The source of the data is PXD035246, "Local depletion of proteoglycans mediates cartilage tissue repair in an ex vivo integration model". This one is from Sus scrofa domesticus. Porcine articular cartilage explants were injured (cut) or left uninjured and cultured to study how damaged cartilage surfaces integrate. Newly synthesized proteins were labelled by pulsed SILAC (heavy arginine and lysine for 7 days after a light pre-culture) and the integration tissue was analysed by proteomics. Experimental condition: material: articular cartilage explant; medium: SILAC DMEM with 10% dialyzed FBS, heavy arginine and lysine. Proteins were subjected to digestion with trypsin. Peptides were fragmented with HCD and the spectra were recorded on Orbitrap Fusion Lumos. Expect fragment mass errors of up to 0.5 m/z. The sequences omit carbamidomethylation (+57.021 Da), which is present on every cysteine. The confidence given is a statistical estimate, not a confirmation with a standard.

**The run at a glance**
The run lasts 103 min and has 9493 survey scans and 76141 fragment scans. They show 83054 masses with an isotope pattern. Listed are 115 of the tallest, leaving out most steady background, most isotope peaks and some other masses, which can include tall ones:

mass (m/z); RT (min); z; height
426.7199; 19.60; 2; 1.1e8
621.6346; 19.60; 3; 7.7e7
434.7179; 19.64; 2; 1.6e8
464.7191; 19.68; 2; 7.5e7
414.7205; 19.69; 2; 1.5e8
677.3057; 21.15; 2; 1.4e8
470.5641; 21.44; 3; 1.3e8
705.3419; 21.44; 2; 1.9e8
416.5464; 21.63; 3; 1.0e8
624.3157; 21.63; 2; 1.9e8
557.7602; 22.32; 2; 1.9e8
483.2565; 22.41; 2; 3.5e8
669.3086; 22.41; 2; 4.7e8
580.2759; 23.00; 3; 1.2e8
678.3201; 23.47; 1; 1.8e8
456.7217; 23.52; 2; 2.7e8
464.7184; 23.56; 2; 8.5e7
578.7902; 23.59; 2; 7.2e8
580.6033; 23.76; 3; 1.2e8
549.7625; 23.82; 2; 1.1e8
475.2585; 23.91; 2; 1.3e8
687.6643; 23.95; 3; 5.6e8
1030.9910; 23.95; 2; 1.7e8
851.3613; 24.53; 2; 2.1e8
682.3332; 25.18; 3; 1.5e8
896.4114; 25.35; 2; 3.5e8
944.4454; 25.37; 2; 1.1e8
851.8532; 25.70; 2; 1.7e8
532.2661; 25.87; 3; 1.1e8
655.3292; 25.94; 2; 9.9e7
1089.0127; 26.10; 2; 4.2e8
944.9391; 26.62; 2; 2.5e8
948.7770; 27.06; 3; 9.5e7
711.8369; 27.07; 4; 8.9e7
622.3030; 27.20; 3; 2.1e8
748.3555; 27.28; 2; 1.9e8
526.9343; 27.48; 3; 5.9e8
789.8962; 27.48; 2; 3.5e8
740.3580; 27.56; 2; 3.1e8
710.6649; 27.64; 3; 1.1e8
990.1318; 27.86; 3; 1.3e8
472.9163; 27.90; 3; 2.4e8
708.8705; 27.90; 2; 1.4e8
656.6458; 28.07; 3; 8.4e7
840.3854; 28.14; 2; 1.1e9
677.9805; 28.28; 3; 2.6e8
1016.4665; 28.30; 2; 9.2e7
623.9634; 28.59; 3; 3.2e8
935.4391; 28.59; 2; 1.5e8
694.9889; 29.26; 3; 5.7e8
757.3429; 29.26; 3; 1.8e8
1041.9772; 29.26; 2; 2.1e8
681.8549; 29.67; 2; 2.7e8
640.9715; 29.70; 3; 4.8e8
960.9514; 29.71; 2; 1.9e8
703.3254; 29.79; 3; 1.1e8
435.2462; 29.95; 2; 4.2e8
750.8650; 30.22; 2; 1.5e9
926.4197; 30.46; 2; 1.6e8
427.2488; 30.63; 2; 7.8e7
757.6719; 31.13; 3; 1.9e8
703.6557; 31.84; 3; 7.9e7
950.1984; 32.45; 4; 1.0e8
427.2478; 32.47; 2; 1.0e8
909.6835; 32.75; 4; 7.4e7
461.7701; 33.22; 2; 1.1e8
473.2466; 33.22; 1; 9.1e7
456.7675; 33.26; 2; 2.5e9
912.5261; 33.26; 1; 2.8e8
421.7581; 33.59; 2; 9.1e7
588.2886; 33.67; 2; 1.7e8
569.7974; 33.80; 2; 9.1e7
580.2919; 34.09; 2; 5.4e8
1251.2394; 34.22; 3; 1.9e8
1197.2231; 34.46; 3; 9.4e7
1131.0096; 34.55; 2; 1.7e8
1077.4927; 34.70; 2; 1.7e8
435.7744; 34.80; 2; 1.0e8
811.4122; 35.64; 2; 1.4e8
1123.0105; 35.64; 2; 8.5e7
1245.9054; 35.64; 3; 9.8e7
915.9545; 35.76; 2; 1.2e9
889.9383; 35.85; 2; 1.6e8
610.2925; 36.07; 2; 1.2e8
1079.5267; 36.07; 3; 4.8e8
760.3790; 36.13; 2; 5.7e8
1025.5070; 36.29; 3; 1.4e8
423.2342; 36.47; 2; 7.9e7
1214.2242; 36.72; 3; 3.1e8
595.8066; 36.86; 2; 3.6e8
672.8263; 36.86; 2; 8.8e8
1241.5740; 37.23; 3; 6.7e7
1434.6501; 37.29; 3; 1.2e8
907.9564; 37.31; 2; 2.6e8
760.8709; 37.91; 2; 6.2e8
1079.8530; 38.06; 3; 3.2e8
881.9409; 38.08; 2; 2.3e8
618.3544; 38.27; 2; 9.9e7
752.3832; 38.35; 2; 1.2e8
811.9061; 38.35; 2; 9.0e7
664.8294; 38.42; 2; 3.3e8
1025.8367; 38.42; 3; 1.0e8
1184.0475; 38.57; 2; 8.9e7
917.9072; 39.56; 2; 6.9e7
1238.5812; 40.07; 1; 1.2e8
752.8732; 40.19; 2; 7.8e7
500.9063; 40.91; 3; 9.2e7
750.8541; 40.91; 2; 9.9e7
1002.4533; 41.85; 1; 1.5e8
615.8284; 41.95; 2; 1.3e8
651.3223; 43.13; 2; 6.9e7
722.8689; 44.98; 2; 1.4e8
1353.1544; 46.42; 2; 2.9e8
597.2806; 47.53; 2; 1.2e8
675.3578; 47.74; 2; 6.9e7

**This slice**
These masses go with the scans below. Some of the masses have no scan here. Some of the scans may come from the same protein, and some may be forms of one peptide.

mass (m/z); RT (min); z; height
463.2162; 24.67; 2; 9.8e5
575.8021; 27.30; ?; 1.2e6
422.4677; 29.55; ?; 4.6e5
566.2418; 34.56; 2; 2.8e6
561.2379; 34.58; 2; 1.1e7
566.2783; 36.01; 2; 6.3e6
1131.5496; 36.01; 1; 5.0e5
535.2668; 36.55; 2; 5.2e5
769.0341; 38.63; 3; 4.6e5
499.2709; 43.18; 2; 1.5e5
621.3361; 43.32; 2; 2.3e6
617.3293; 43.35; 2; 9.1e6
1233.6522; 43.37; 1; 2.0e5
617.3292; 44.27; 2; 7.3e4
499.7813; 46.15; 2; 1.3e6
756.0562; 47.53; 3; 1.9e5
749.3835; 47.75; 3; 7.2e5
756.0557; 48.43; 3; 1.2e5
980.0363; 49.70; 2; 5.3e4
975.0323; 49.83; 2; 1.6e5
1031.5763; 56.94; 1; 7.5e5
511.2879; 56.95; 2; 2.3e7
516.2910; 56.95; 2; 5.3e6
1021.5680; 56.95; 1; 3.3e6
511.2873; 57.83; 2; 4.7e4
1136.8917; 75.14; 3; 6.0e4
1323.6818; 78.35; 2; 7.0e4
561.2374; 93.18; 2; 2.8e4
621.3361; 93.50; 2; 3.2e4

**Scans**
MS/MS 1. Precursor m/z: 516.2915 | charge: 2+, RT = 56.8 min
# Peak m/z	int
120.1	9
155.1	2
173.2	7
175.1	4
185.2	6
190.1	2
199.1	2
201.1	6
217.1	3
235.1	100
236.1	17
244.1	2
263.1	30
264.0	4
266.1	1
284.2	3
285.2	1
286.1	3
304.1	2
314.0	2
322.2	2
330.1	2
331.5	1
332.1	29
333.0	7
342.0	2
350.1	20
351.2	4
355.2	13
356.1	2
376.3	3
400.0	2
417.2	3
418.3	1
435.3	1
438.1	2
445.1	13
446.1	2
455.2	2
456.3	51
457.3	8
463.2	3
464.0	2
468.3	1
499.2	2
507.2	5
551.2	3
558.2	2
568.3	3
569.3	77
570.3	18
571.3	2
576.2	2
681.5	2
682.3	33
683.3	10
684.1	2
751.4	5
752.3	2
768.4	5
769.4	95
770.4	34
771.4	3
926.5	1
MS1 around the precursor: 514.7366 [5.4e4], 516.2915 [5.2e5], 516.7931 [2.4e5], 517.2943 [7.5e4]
Potential peptides:
1) DFSLLTAVR[+10.0083] (99%)
From: Collagen alpha-2(XI) chain (COL11A2, A0A8D1LCT5)
Labelled peaks: 120.1 imm(F); 185.2 y1; 235.1 a2; 263.1 b2; 284.2 y2; 332.1 b3-18; 350.1 b3; 351.2 b3 M+1; 355.2 y3; 356.1 y3 M+1; 445.1 b4-18; 446.1 b4-18 M+1; 456.3 y4; 457.3 y4 M+1; 463.2 b4; 507.2 precursor-18^2+; 551.2 y5-18; 569.3 y5; 570.3 y5 M+1; 682.3 y6; 683.3 y6 M+1; 751.4 y7-18; 769.4 y7; 770.4 y7 M+1

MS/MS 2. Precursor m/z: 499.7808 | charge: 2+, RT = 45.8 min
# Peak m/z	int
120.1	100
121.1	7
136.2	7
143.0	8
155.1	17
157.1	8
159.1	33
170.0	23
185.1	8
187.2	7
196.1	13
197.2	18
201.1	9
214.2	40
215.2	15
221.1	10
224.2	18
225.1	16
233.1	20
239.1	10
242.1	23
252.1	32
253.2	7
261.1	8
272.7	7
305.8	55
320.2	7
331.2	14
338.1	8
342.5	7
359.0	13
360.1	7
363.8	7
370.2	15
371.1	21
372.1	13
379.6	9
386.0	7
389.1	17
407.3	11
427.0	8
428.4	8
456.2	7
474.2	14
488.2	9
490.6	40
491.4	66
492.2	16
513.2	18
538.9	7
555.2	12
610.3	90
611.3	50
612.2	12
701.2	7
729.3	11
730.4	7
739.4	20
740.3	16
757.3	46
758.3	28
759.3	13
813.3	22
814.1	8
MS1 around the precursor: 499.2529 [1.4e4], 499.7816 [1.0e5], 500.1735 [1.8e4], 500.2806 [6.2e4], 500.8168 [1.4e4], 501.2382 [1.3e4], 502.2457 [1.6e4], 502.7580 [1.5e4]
Potential peptides:
1) QLFPGGFPK[+8.0142] (99%)
From: Collagen alpha-2(XI) chain (COL11A2, A0A8D1LCT5)
Labelled peaks: 120.1 imm(F); 155.1 y1; 214.2 a2; 224.2 b2-18; 242.1 b2; 252.1 y2; 305.8 y6^2+; 371.1 b3-18; 389.1 b3; 456.2 y4; 490.6 precursor-18^2+; 513.2 y5; 610.3 y6; 729.3 b7-18; 757.3 y7; 758.3 y7 M+1

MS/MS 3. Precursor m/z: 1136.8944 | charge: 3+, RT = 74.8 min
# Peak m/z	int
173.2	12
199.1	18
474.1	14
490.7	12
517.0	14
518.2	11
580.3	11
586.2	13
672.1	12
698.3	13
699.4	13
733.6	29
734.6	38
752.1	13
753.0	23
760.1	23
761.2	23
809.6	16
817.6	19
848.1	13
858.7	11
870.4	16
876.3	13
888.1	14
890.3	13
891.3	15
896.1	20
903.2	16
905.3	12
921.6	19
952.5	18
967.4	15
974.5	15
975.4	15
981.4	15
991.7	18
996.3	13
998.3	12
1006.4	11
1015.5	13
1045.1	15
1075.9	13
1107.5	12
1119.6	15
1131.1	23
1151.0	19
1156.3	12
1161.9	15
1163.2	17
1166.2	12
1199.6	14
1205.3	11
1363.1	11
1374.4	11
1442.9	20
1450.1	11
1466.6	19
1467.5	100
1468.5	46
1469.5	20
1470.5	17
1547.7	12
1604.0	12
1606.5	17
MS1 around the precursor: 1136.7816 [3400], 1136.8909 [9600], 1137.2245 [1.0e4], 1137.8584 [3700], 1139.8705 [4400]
Potential peptides: unknown

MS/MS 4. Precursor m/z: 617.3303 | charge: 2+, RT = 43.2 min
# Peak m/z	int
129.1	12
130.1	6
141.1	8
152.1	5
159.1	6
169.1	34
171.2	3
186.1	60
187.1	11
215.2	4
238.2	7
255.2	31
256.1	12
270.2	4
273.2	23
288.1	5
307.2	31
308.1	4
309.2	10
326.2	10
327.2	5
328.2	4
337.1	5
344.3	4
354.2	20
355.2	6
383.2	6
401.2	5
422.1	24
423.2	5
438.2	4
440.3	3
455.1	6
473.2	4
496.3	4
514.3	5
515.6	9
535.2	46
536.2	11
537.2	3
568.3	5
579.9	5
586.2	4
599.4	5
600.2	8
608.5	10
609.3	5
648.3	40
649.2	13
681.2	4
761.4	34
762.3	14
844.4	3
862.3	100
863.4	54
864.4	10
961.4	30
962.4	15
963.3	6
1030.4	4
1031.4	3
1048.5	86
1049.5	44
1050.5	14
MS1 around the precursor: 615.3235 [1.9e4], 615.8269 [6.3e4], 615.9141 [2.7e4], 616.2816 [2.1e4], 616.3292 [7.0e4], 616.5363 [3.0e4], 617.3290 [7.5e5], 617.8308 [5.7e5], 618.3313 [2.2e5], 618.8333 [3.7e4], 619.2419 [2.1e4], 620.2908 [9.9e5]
Potential peptides:
1) GQSVTLILDCK (99%)
From: Collagen alpha-2(XI) chain (COL11A2, A0A8D1LCT5)
Labelled peaks: 129.1 y1-18; 169.1 b2-17; 186.1 b2; 255.2 b3-18; 273.2 b3; 307.2 y2; 354.2 b4-18; 422.1 y3; 423.2 y3 M+1; 455.1 b5-18; 473.2 b5; 515.6 y9-18^2+; 535.2 y4; 536.2 y4 M+1; 568.3 b6-18; 586.2 b6; 608.5 precursor-18^2+; 648.3 y5; 649.2 y5 M+1; 681.2 b7-18; 761.4 y6; 762.3 y6 M+1; 844.4 y7-18; 862.3 y7; 863.4 y7 M+1; 961.4 y8; 962.4 y8 M+1; 1030.4 y9-18; 1048.5 y9; 1049.5 y9 M+1

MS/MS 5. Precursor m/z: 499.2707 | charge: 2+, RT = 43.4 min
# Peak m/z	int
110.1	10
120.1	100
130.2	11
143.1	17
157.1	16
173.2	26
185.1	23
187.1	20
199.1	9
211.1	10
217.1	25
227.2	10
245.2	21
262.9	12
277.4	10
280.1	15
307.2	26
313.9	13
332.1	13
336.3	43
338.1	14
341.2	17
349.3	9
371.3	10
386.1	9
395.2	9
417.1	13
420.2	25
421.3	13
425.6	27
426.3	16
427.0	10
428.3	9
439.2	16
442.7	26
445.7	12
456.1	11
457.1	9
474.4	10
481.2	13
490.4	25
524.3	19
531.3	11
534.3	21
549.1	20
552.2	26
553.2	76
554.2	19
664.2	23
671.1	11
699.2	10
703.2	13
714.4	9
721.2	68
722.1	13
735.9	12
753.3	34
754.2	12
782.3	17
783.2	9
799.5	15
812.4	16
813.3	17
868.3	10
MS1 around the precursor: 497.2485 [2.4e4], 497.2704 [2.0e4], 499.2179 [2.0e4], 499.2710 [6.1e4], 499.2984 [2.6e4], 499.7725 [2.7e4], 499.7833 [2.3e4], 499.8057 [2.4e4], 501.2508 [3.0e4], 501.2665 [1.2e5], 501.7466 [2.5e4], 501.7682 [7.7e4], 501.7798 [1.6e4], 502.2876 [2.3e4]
Potential peptides:
1) FPSLPDGVR[+10.0083] (99%)
From: Collagen alpha-2(XI) chain (COL11A2, A0A8D1LCT5)
Labelled peaks: 185.1 y1; 217.1 a2; 245.2 b2; 332.1 b3; 341.2 y3; 439.2 y4-17; 456.1 y4; 490.4 precursor-18^2+; 524.3 b5-18; 553.2 y5; 554.2 y5 M+1; 714.4 b7; 753.3 y7; 754.2 y7 M+1; 813.3 b8

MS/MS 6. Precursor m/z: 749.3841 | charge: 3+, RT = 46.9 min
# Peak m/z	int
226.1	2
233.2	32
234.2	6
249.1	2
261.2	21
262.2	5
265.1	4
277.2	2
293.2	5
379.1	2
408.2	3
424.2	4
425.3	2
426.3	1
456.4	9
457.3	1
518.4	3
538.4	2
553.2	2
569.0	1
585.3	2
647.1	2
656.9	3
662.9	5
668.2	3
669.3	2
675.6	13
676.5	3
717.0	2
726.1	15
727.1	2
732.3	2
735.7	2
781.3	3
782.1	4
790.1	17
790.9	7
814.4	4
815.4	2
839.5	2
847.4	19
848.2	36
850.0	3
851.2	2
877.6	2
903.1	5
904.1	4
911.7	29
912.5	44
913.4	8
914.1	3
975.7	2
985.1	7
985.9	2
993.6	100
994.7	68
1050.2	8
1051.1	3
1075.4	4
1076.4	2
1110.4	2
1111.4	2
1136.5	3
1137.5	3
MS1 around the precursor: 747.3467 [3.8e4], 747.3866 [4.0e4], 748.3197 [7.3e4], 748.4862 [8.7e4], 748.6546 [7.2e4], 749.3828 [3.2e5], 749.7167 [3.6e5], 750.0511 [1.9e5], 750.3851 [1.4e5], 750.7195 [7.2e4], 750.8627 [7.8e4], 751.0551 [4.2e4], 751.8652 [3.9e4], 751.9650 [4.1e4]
Potential peptides:
1) FLYEDQTGRPQPPAQPVFR (99%)
From: Collagen alpha-2(XI) chain (COL11A2, A0A8D1LCT5)
Labelled peaks: 233.2 a2; 261.2 b2; 424.2 b3; 456.4 y8^2+; 518.4 y4; 647.1 y11^2+; 675.6 y12^2+; 726.1 y13^2+; 790.1 y14^2+; 814.4 y7; 815.4 y7 M+1; 847.4 y15^2+; 911.7 y8; 993.6 y17^2+; 1050.2 y18^2+; 1110.4 b9; 1111.4 b9 M+1; 1136.5 y10

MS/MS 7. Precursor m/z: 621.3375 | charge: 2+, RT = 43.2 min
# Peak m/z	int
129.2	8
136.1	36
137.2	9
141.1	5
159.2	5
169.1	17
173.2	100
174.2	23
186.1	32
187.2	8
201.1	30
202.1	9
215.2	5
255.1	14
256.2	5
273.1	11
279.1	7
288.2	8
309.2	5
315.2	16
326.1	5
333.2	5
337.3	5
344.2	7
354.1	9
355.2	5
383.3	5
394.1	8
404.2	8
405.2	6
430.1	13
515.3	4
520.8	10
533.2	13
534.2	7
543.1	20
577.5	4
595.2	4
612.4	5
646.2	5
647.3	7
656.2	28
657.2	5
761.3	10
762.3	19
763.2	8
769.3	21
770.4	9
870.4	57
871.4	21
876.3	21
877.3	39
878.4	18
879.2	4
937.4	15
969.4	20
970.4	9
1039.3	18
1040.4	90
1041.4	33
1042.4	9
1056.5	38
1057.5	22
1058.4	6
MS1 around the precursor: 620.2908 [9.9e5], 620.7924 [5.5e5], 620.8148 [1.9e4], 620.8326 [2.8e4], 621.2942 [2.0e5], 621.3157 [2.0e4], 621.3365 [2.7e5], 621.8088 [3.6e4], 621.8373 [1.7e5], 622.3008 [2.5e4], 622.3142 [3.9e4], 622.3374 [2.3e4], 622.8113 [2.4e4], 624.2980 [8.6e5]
Relative to scan 4, this peptide measures about 8.01 Da heavier. Shared peaks include that scan's b2 and b3. Shifted by that mass: that scan's y2 to 315.2, y3 to 430.1, y4 to 543.1, y5 to 656.2, y6 to 769.3.
Potential peptides:
1) GQSVTLILDCK[+8.0142] (99%)
From: Collagen alpha-2(XI) chain (COL11A2, A0A8D1LCT5)
Labelled peaks: 169.1 b2-17; 186.1 b2; 255.1 b3-18; 273.1 b3; 315.2 y2; 354.1 b4-18; 430.1 y3; 543.1 y4; 612.4 precursor-18^2+; 656.2 y5; 657.2 y5 M+1; 769.3 y6; 770.4 y6 M+1; 870.4 y7; 871.4 y7 M+1; 969.4 y8; 970.4 y8 M+1; 1056.5 y9; 1057.5 y9 M+1

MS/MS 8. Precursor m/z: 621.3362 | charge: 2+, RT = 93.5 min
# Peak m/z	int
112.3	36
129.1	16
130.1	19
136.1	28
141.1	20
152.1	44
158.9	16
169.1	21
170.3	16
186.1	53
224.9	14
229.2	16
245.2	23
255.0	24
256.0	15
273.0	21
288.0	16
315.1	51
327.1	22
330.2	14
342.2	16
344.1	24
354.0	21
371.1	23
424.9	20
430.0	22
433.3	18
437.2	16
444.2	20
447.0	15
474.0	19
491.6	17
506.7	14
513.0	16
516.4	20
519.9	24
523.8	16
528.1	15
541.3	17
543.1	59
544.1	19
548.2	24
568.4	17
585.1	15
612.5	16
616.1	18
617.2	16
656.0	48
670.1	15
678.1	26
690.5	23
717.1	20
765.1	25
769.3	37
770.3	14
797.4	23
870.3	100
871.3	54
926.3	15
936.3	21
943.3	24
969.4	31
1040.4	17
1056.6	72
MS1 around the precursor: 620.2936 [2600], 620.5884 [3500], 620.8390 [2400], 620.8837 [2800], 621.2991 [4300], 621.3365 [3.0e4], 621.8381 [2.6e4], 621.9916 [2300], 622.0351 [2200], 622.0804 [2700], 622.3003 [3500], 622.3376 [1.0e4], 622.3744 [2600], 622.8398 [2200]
Same precursor as scan 7, but 50 min later. Recurring here: scan 7's y2, y3, y4, y5, y6, y7, y8 and y9.
Potential peptides:
1) GQSVTLILDCK[+8.0142] (99%)
From: Collagen alpha-2(XI) chain (COL11A2, A0A8D1LCT5)
Labelled peaks: 186.1 b2; 255.0 b3-18; 273.0 b3; 315.1 y2; 344.1 a4; 354.0 b4-18; 430.0 y3; 543.1 y4; 544.1 y4 M+1; 612.5 precursor-18^2+; 656.0 y5; 769.3 y6; 770.3 y6 M+1; 870.3 y7; 871.3 y7 M+1; 969.4 y8; 1056.6 y9

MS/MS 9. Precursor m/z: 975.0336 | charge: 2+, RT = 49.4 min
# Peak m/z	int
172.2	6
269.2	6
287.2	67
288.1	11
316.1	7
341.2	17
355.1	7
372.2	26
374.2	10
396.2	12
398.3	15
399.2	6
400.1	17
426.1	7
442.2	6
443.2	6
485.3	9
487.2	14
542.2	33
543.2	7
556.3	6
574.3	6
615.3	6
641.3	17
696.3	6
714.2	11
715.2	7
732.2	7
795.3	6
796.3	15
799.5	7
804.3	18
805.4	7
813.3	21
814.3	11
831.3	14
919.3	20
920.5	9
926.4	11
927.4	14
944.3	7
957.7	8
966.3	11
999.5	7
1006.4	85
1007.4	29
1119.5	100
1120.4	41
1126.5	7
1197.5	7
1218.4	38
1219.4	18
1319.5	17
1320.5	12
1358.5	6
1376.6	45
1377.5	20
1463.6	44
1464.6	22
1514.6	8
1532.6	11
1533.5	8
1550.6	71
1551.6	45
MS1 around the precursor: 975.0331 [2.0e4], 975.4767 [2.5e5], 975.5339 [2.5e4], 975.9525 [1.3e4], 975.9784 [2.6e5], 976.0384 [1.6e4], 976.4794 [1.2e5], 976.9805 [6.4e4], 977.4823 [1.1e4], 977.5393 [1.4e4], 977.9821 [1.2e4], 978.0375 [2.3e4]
Potential peptides:
1) GPVVAAQEAQAQAILQQAR (70%)
2) PGQCLLTPRYFLSQLR (5%)
From: Collagen alpha-2(XI) chain (COL11A2, A0A8D1LCT5), if the peptide is right
Labelled peaks under the best match: 374.2 y3; 396.2 a5; 485.3 y4-17; 615.3 y5; 795.3 a9; 799.5 y7; 927.4 y8; 966.3 precursor-18^2+; 1126.5 y10; 1197.5 y11

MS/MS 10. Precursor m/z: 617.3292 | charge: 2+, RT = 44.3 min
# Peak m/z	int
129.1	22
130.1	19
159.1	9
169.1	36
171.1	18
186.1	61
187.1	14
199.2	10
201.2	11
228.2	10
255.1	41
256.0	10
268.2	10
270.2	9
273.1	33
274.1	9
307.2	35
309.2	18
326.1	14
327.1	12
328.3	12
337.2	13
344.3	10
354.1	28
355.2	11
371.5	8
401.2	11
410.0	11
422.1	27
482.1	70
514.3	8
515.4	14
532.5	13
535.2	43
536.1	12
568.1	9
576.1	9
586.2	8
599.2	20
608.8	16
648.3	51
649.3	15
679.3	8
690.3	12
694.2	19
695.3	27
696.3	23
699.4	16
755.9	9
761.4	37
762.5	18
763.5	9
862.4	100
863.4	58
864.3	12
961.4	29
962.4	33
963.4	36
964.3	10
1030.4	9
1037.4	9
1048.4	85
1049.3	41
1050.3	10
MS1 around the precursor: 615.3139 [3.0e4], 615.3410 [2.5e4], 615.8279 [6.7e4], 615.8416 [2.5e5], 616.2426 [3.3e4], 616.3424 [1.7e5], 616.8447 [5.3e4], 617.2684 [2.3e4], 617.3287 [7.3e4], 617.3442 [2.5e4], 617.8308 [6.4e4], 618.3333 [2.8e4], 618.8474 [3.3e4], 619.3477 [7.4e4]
Same precursor as scan 4. The peaks in common include scan 4's y2, y3, y4, y5, y6, y7, y8 and y9.
Potential peptides:
1) GQSVTLILDCK (99%)
From: Collagen alpha-2(XI) chain (COL11A2, A0A8D1LCT5)
Labelled peaks: 129.1 y1-18; 169.1 b2-17; 186.1 b2; 255.1 b3-18; 273.1 b3; 307.2 y2; 354.1 b4-18; 422.1 y3; 535.2 y4; 536.1 y4 M+1; 586.2 b6; 648.3 y5; 649.3 y5 M+1; 699.4 b7; 761.4 y6; 762.5 y6 M+1; 862.4 y7; 863.4 y7 M+1; 961.4 y8; 1048.4 y9; 1049.3 y9 M+1

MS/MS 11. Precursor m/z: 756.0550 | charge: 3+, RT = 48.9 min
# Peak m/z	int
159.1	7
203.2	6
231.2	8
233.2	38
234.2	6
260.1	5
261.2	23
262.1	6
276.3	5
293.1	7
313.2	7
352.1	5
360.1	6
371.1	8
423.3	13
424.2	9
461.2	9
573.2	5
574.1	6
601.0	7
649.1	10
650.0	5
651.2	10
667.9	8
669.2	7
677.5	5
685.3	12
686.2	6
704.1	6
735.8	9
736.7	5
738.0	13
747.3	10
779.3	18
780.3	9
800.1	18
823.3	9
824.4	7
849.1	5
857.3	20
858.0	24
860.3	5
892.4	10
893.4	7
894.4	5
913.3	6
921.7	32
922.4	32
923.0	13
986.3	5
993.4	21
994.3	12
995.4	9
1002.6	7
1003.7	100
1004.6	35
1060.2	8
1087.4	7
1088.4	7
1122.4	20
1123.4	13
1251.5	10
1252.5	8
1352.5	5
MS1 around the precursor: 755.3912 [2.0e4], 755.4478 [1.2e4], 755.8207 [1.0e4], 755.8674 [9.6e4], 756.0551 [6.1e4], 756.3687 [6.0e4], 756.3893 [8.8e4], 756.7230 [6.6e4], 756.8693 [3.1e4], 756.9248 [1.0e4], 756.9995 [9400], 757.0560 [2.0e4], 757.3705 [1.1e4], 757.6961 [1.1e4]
Compared with scan 6, this peptide measures about 20.01 Da heavier. Shared peaks include that scan's b2. Shifted by that mass, divided by the ion's charge: scan 6's y12^2+ to 685.3, y13^2+ to 735.8, y14^2+ to 800.1, y15^2+ to 857.3, y17^2+ to 1003.7.
Potential peptides:
1) FLYEDQTGR[+10.0083]PQPPAQPVFR[+10.0083] (99%)
From: Collagen alpha-2(XI) chain (COL11A2, A0A8D1LCT5)
Labelled peaks: 233.2 a2; 261.2 b2; 461.2 y8^2+; 574.1 y10^2+; 685.3 y12^2+; 735.8 y13^2+; 779.3 b6-17; 780.3 b6-17 M+1; 800.1 y14^2+; 857.3 y15^2+; 922.4 y16^2+; 1003.7 y17^2+; 1060.2 y18^2+

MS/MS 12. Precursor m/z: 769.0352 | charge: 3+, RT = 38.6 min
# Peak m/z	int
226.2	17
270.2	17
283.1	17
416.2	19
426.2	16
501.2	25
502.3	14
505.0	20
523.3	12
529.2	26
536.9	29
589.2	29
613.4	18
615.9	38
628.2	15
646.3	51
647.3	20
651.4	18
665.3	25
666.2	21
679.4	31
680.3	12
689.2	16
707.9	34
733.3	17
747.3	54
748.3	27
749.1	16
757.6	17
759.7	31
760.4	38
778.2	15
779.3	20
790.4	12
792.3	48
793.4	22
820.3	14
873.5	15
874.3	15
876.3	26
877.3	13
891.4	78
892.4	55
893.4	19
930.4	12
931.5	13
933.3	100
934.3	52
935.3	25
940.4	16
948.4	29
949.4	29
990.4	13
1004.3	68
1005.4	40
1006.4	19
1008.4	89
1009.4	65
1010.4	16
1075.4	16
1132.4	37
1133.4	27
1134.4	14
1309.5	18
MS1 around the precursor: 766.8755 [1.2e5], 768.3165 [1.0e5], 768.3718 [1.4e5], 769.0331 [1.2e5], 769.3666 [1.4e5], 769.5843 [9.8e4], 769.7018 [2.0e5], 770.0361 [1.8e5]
Potential peptides: none found

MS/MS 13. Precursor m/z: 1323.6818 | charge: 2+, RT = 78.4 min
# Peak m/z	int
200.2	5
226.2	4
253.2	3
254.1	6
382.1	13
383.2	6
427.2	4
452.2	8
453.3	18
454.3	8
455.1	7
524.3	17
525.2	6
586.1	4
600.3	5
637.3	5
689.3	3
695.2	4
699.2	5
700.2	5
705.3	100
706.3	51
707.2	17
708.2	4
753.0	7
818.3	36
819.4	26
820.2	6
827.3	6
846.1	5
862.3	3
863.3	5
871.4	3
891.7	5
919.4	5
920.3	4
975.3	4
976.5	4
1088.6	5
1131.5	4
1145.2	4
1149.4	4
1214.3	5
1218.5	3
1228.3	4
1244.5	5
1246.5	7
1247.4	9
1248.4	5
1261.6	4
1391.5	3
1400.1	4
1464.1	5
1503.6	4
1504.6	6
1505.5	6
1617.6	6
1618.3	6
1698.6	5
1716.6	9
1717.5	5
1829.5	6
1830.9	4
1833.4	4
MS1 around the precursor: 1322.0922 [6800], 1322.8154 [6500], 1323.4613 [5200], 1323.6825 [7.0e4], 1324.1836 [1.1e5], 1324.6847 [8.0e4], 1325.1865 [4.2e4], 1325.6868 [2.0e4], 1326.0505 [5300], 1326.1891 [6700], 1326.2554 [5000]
Potential peptides:
1) ILDEEVFEGDVQELVIIPGVQAAY (90%)
From: Collagen alpha-2(XI) chain (COL11A2, A0A8D1LCT5)
Labelled peaks: 253.2 y2; 452.2 y4; 453.3 b4-18; 600.3 b5; 699.2 b6; 705.3 y7; 706.3 y7 M+1; 818.3 y8; 975.3 b8; 1218.5 a11; 1246.5 b11; 1503.6 b13; 1698.6 b15-17

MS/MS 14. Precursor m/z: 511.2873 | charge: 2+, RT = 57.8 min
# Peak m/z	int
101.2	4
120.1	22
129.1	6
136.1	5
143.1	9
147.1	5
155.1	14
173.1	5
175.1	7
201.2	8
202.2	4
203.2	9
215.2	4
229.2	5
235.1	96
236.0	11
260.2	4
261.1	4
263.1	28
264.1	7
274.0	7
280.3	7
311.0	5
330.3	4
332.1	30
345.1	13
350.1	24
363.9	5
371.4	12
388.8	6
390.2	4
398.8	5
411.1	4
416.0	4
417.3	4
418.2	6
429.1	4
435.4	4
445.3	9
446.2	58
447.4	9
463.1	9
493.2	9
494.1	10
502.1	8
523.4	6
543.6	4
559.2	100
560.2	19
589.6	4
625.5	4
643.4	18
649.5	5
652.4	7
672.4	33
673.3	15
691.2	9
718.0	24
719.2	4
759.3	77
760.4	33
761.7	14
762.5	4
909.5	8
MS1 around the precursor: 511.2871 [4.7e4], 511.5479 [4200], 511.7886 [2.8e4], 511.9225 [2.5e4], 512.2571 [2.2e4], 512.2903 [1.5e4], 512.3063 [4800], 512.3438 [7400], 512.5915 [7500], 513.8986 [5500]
Compared with scan 1, this peptide measures about 10.01 Da lighter. Shared peaks include scan 1's b2, b3 and b4. Moved by the same mass: scan 1's y1 to 175.1, y2 to 274.0, y3 to 345.1, y4 to 446.2, y5 to 559.2.
Potential peptides:
1) DFSLLTAVR (99%)
From: Collagen alpha-2(XI) chain (COL11A2, A0A8D1LCT5)
Labelled peaks: 120.1 imm(F); 175.1 y1; 235.1 a2; 263.1 b2; 274.0 y2; 332.1 b3-18; 345.1 y3; 350.1 b3; 371.4 y7-18^2+; 429.1 y4-17; 446.2 y4; 447.4 y4 M+1; 463.1 b4; 559.2 y5; 560.2 y5 M+1; 672.4 y6; 673.3 y6 M+1; 759.3 y7; 760.4 y7 M+1

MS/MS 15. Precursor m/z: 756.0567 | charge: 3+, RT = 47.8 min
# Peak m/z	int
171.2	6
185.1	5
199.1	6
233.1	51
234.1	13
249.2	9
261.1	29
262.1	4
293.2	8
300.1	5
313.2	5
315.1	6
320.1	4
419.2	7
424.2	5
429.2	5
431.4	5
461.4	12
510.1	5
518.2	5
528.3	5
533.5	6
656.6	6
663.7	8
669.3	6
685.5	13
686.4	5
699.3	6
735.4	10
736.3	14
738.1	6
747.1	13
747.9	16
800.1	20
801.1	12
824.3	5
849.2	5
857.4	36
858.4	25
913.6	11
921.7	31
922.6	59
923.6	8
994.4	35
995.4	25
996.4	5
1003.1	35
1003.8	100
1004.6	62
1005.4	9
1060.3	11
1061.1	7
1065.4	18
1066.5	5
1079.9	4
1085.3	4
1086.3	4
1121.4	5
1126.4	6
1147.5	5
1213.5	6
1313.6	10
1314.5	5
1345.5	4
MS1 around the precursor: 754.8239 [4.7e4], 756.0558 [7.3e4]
Same precursor as scan 11. Shared peaks include scan 11's b2, y8^2+, y12^2+, y13^2+, y14^2+, y15^2+, y17^2+ and y18^2+.
Potential peptides:
1) FLYEDQTGR[+10.0083]PQPPAQPVFR[+10.0083] (99%)
From: Collagen alpha-2(XI) chain (COL11A2, A0A8D1LCT5)
Labelled peaks: 185.1 y1; 233.1 a2; 261.1 b2; 315.1 y2-17; 424.2 b3; 431.4 y3; 461.4 y8^2+; 528.3 y4; 685.5 y12^2+; 736.3 y13^2+; 800.1 y14^2+; 824.3 y7; 857.4 y15^2+; 921.7 y8; 994.4 y17-18^2+; 1003.8 y17^2+; 1060.3 y18^2+; 1345.5 b11

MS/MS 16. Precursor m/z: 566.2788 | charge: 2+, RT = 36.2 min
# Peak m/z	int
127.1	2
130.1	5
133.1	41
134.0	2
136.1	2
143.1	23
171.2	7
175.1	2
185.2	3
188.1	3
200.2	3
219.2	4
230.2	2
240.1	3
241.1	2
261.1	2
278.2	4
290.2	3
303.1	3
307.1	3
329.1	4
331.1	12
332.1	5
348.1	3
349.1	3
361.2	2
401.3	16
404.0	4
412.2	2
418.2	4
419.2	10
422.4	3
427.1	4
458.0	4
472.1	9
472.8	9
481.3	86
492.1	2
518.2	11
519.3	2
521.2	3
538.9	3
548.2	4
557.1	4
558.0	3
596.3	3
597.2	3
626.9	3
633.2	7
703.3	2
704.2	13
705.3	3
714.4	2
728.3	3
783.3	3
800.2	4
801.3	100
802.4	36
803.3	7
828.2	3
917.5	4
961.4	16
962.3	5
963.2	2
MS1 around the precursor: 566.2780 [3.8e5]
Potential peptides:
1) GICPADVAYR[+10.0083] (99%)
From: Collagen alpha-2(XI) chain (COL11A2, A0A8D1LCT5)
Labelled peaks: 136.1 imm(Y); 143.1 a2; 171.2 b2; 185.2 y1; 303.1 a3; 331.1 b3; 348.1 y2; 401.3 y7^2+ or y3-18; 419.2 y3; 472.1 y8-18^2+; 481.3 y8^2+; 518.2 y4; 519.3 y4 M+1; 596.3 b6-18; 633.2 y5; 704.2 y6; 705.3 y6 M+1; 783.3 y7-18; 801.3 y7; 802.4 y7 M+1; 961.4 y8; 962.3 y8 M+1

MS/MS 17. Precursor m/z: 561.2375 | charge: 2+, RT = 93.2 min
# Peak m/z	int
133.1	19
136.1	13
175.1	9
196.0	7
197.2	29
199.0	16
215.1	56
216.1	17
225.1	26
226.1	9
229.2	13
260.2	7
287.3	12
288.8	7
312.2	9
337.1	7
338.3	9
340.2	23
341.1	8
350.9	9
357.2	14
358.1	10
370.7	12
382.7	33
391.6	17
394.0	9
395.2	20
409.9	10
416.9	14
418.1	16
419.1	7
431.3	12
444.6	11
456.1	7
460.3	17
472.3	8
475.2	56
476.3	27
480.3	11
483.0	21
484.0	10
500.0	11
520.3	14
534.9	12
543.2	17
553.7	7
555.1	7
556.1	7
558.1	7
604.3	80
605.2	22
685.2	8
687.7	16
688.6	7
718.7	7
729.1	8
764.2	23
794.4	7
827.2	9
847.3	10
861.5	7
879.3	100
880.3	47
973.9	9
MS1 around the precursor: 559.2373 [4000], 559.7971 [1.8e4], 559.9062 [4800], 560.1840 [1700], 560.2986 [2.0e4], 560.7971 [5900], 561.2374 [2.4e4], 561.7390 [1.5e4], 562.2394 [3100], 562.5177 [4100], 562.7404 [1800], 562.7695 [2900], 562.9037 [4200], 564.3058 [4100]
Potential peptides:
1) ELDCEGGWR (99%)
From: Collagen alpha-2(XI) chain (COL11A2, A0A8D1LCT5)
Labelled peaks: 175.1 y1; 215.1 a2; 225.1 b2-18; 340.2 b3-18; 358.1 b3; 382.7 y6^2+; 418.1 y3; 475.2 y4; 500.0 b4-18; 604.3 y5; 605.2 y5 M+1; 764.2 y6; 879.3 y7; 880.3 y7 M+1

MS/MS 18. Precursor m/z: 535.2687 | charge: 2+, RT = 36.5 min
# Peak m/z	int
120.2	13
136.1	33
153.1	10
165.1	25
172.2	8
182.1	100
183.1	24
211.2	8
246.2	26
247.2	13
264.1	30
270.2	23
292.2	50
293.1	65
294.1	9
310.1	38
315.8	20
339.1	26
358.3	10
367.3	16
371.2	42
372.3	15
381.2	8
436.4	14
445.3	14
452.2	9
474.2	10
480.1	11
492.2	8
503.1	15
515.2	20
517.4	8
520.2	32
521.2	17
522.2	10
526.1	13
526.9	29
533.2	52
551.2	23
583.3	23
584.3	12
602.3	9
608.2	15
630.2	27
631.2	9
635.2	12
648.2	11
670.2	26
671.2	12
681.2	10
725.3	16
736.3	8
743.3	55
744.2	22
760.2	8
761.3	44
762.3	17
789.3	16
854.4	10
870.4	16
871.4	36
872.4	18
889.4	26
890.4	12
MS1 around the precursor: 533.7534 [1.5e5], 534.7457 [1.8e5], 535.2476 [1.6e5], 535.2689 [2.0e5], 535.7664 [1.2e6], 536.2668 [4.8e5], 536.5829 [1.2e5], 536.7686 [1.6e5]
Potential peptides:
1) QASLSPDWR[+10.0083] (98%)
From: a variant or close relative of Collagen alpha-2(XI) chain (COL11A2, A0A8D1LCT5)
Labelled peaks: 172.2 a2; 182.1 b2-18; 270.2 b3-17; 292.2 y4^2+; 371.2 y2; 372.3 y2 M+1; 526.1 precursor-18^2+; 583.3 y4; 670.2 y5; 671.2 y5 M+1; 681.2 b7-18; 870.4 y7

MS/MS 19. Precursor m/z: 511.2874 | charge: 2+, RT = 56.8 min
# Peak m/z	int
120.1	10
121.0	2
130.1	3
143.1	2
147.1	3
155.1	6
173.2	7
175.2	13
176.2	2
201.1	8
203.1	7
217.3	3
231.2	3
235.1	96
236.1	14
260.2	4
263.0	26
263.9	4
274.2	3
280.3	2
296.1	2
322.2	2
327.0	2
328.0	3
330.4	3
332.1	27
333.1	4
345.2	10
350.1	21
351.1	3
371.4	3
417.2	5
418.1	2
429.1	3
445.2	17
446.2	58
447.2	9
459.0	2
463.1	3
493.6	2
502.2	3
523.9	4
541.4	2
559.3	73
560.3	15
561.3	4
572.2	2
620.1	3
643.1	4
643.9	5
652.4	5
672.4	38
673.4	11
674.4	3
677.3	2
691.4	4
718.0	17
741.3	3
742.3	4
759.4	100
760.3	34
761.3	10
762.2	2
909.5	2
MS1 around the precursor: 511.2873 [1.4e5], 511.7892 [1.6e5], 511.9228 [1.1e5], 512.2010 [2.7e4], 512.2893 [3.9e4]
Same precursor as scan 14. The peaks in common include that scan's b4, y1, y2, y3, y4, y5, y6 and y7.
Potential peptides:
1) DFSLLTAVR (99%)
From: Collagen alpha-2(XI) chain (COL11A2, A0A8D1LCT5)
Labelled peaks: 120.1 imm(F); 175.2 y1; 235.1 a2; 263.0 b2; 274.2 y2; 322.2 a3; 332.1 b3-18; 345.2 y3; 350.1 b3; 351.1 b3 M+1; 445.2 b4-18; 446.2 y4; 447.2 y4 M+1; 463.1 b4; 502.2 precursor-18^2+; 559.3 y5; 560.3 y5 M+1; 672.4 y6; 673.4 y6 M+1; 677.3 b6; 741.3 y7-18; 759.4 y7; 760.3 y7 M+1

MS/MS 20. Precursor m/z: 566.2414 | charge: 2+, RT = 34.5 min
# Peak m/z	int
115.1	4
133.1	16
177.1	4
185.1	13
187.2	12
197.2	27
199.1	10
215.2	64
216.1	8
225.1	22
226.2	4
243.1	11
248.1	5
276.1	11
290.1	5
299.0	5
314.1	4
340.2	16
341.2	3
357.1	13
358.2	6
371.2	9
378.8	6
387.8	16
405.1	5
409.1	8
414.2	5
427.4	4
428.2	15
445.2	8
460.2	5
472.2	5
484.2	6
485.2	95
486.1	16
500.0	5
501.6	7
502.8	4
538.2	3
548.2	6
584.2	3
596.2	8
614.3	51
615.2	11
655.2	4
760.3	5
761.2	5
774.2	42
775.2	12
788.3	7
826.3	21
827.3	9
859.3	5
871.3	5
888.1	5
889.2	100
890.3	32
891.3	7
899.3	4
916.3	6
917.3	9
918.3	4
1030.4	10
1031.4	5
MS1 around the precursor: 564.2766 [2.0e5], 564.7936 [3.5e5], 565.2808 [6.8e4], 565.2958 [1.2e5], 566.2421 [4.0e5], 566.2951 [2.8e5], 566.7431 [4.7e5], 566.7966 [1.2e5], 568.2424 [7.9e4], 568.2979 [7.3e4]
Compared with scan 17, the neutral mass is about 10.01 Da heavier. Shifted by that mass: that scan's y1 to 185.1, y3 to 428.2, y4 to 485.2, y5 to 614.3, y6 to 774.2.
Potential peptides:
1) ELDCEGGWR[+10.0083] (99%)
From: Collagen alpha-2(XI) chain (COL11A2, A0A8D1LCT5)
Labelled peaks: 185.1 y1; 215.2 a2; 225.1 b2-18; 243.1 b2; 340.2 b3-18; 371.2 y2; 387.8 y6^2+; 428.2 y3; 445.2 y7^2+; 485.2 y4; 486.1 y4 M+1; 596.2 y5-18; 614.3 y5; 615.2 y5 M+1; 761.2 b7; 774.2 y6; 775.2 y6 M+1; 871.3 y7-18; 889.2 y7; 890.3 y7 M+1

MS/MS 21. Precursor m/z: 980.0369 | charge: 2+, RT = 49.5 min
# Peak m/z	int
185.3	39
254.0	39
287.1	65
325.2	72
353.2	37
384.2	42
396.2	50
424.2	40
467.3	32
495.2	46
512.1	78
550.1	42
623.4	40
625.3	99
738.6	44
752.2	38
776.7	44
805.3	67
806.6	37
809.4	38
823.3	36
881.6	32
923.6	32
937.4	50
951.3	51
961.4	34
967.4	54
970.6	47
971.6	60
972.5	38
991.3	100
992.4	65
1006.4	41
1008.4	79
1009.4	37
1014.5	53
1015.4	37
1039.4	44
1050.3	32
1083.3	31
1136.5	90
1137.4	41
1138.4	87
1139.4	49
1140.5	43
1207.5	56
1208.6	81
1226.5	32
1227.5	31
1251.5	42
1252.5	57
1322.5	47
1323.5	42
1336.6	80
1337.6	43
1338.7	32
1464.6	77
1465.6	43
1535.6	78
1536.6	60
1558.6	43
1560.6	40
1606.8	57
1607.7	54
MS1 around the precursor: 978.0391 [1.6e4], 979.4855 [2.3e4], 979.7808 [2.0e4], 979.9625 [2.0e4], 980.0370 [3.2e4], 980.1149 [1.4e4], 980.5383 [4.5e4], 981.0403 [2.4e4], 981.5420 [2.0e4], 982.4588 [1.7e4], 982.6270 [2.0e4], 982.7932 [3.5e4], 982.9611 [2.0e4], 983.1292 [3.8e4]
Potential peptides:
1) GPVVAAQEAQAQAILQQAR[+10.0083] (99%)
From: Collagen alpha-2(XI) chain (COL11A2, A0A8D1LCT5)
Labelled peaks: 254.0 b3; 353.2 b4; 384.2 y3; 424.2 b5; 495.2 b6; 512.1 y4; 625.3 y5; 752.2 b8; 805.3 b9-18; 809.4 y7; 823.3 b9; 937.4 y8; 951.3 b10; 970.6 precursor-18^2+; 1008.4 y9; 1009.4 y9 M+1; 1136.5 y10; 1137.4 y10 M+1; 1207.5 y11; 1336.6 y12; 1337.6 y12 M+1; 1464.6 y13; 1465.6 y13 M+1; 1535.6 y14; 1536.6 y14 M+1; 1606.8 y15; 1607.7 y15 M+1

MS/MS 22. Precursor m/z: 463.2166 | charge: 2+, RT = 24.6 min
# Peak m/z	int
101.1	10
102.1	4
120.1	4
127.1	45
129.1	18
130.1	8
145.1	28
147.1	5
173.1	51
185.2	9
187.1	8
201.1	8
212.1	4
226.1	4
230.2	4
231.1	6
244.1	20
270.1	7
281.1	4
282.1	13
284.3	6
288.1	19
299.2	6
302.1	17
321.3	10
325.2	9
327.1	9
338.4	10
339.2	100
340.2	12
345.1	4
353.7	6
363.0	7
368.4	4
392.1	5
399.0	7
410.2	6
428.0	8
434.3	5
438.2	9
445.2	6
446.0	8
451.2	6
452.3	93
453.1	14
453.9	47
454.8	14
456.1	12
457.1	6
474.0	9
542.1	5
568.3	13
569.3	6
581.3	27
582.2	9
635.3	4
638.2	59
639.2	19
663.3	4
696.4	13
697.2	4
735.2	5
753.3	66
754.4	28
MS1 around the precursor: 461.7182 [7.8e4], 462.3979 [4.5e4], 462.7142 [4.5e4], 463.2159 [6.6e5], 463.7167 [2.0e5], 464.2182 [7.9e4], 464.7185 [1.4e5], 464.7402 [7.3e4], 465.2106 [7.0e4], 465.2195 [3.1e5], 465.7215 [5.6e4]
Potential peptides:
1) GDDGEIGPR[+10.0083] (99%)
From: Collagen alpha-2(XI) chain (COL11A2, A0A8D1LCT5)
Labelled peaks: 145.1 a2; 173.1 b2; 185.2 y1; 270.1 b3-18; 282.1 y2; 288.1 b3; 327.1 b4-18; 339.2 y3; 345.1 b4; 434.3 y4-18; 452.3 y4; 453.1 y4 M+1; 453.9 precursor-18^2+; 474.0 b5; 581.3 y5; 582.2 y5 M+1; 638.2 y6; 639.2 y6 M+1; 735.2 y7-18; 753.3 y7; 754.4 y7 M+1

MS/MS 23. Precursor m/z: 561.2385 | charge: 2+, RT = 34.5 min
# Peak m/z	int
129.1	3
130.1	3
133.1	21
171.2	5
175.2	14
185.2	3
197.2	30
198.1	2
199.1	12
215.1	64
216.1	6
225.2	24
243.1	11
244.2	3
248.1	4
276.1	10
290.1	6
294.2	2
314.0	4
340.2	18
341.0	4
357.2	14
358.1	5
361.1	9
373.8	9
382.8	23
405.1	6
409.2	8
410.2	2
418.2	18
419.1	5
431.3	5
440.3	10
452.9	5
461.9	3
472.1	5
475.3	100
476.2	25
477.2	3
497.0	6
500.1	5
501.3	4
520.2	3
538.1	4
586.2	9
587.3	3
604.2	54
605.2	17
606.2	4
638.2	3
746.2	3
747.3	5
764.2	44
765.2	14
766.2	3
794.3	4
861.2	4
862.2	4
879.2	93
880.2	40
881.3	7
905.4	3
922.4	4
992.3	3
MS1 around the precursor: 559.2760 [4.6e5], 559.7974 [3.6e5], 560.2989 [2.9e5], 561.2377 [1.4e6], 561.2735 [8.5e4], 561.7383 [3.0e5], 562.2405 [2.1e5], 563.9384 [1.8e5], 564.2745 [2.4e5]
The same precursor as scan 17, but 59 min earlier. Recurring here: that scan's y1, y3, y4, y5, y6, y6^2+ and y7.
Potential peptides:
1) ELDCEGGWR (99%)
From: Collagen alpha-2(XI) chain (COL11A2, A0A8D1LCT5)
Labelled peaks: 175.2 y1; 215.1 a2; 225.2 b2-18; 243.1 b2; 340.2 b3-18; 361.1 y2; 373.8 y6-18^2+; 382.8 y6^2+; 418.2 y3; 419.1 y3 M+1; 440.3 y7^2+; 475.3 y4; 476.2 y4 M+1; 500.1 b4-18; 586.2 y5-18; 604.2 y5; 605.2 y5 M+1; 746.2 y6-18; 747.3 y6-17; 764.2 y6; 765.2 y6 M+1; 861.2 y7-18; 879.2 y7; 880.2 y7 M+1; 992.3 y8

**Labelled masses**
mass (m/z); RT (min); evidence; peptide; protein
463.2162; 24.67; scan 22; GDDGEIGPR[+10.0083]; COL11A2
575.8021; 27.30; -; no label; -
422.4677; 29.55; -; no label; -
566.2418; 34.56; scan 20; ELDCEGGWR[+10.0083]; COL11A2
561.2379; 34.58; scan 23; ELDCEGGWR; COL11A2
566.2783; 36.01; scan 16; GICPADVAYR[+10.0083]; COL11A2
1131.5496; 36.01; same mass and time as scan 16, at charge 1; GICPADVAYR[+10.0083]; COL11A2
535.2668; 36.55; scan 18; QASLSPDWR[+10.0083]; a variant or close relative of COL11A2
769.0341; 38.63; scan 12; no label; -
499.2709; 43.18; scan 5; FPSLPDGVR[+10.0083]; COL11A2
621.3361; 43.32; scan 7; GQSVTLILDCK[+8.0142]; COL11A2
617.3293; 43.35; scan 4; GQSVTLILDCK; COL11A2
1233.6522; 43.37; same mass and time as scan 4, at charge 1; GQSVTLILDCK; COL11A2
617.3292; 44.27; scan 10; GQSVTLILDCK; COL11A2
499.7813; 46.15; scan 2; QLFPGGFPK[+8.0142]; COL11A2
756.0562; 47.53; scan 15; FLYEDQTGR[+10.0083]PQPPAQPVFR[+10.0083]; COL11A2
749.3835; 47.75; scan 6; FLYEDQTGRPQPPAQPVFR; COL11A2
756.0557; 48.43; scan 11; FLYEDQTGR[+10.0083]PQPPAQPVFR[+10.0083]; COL11A2
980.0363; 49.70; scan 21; GPVVAAQEAQAQAILQQAR[+10.0083]; COL11A2
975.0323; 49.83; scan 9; GPVVAAQEAQAQAILQQAR (uncertain); COL11A2, if the peptide is right
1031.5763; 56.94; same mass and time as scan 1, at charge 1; DFSLLTAVR[+10.0083]; COL11A2
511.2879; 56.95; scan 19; DFSLLTAVR; COL11A2
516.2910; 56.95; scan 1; DFSLLTAVR[+10.0083]; COL11A2
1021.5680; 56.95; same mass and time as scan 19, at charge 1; DFSLLTAVR; COL11A2
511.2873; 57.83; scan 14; DFSLLTAVR; COL11A2
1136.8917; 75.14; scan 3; no label; -
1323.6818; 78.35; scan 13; ILDEEVFEGDVQELVIIPGVQAAY; COL11A2
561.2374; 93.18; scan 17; ELDCEGGWR; COL11A2
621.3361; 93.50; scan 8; GQSVTLILDCK[+8.0142]; COL11A2

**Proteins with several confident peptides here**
- Scans 1, 2, 4, 5, 6, 7, 8, 10, 11, 13, 14, 15, 16, 17, 18, 19, 20, 21, 22 and 23: 11 peptides of Collagen alpha-2(XI) chain (COL11A2, A0A8D1LCT5) or of its close relatives. Scan 9 may belong here too.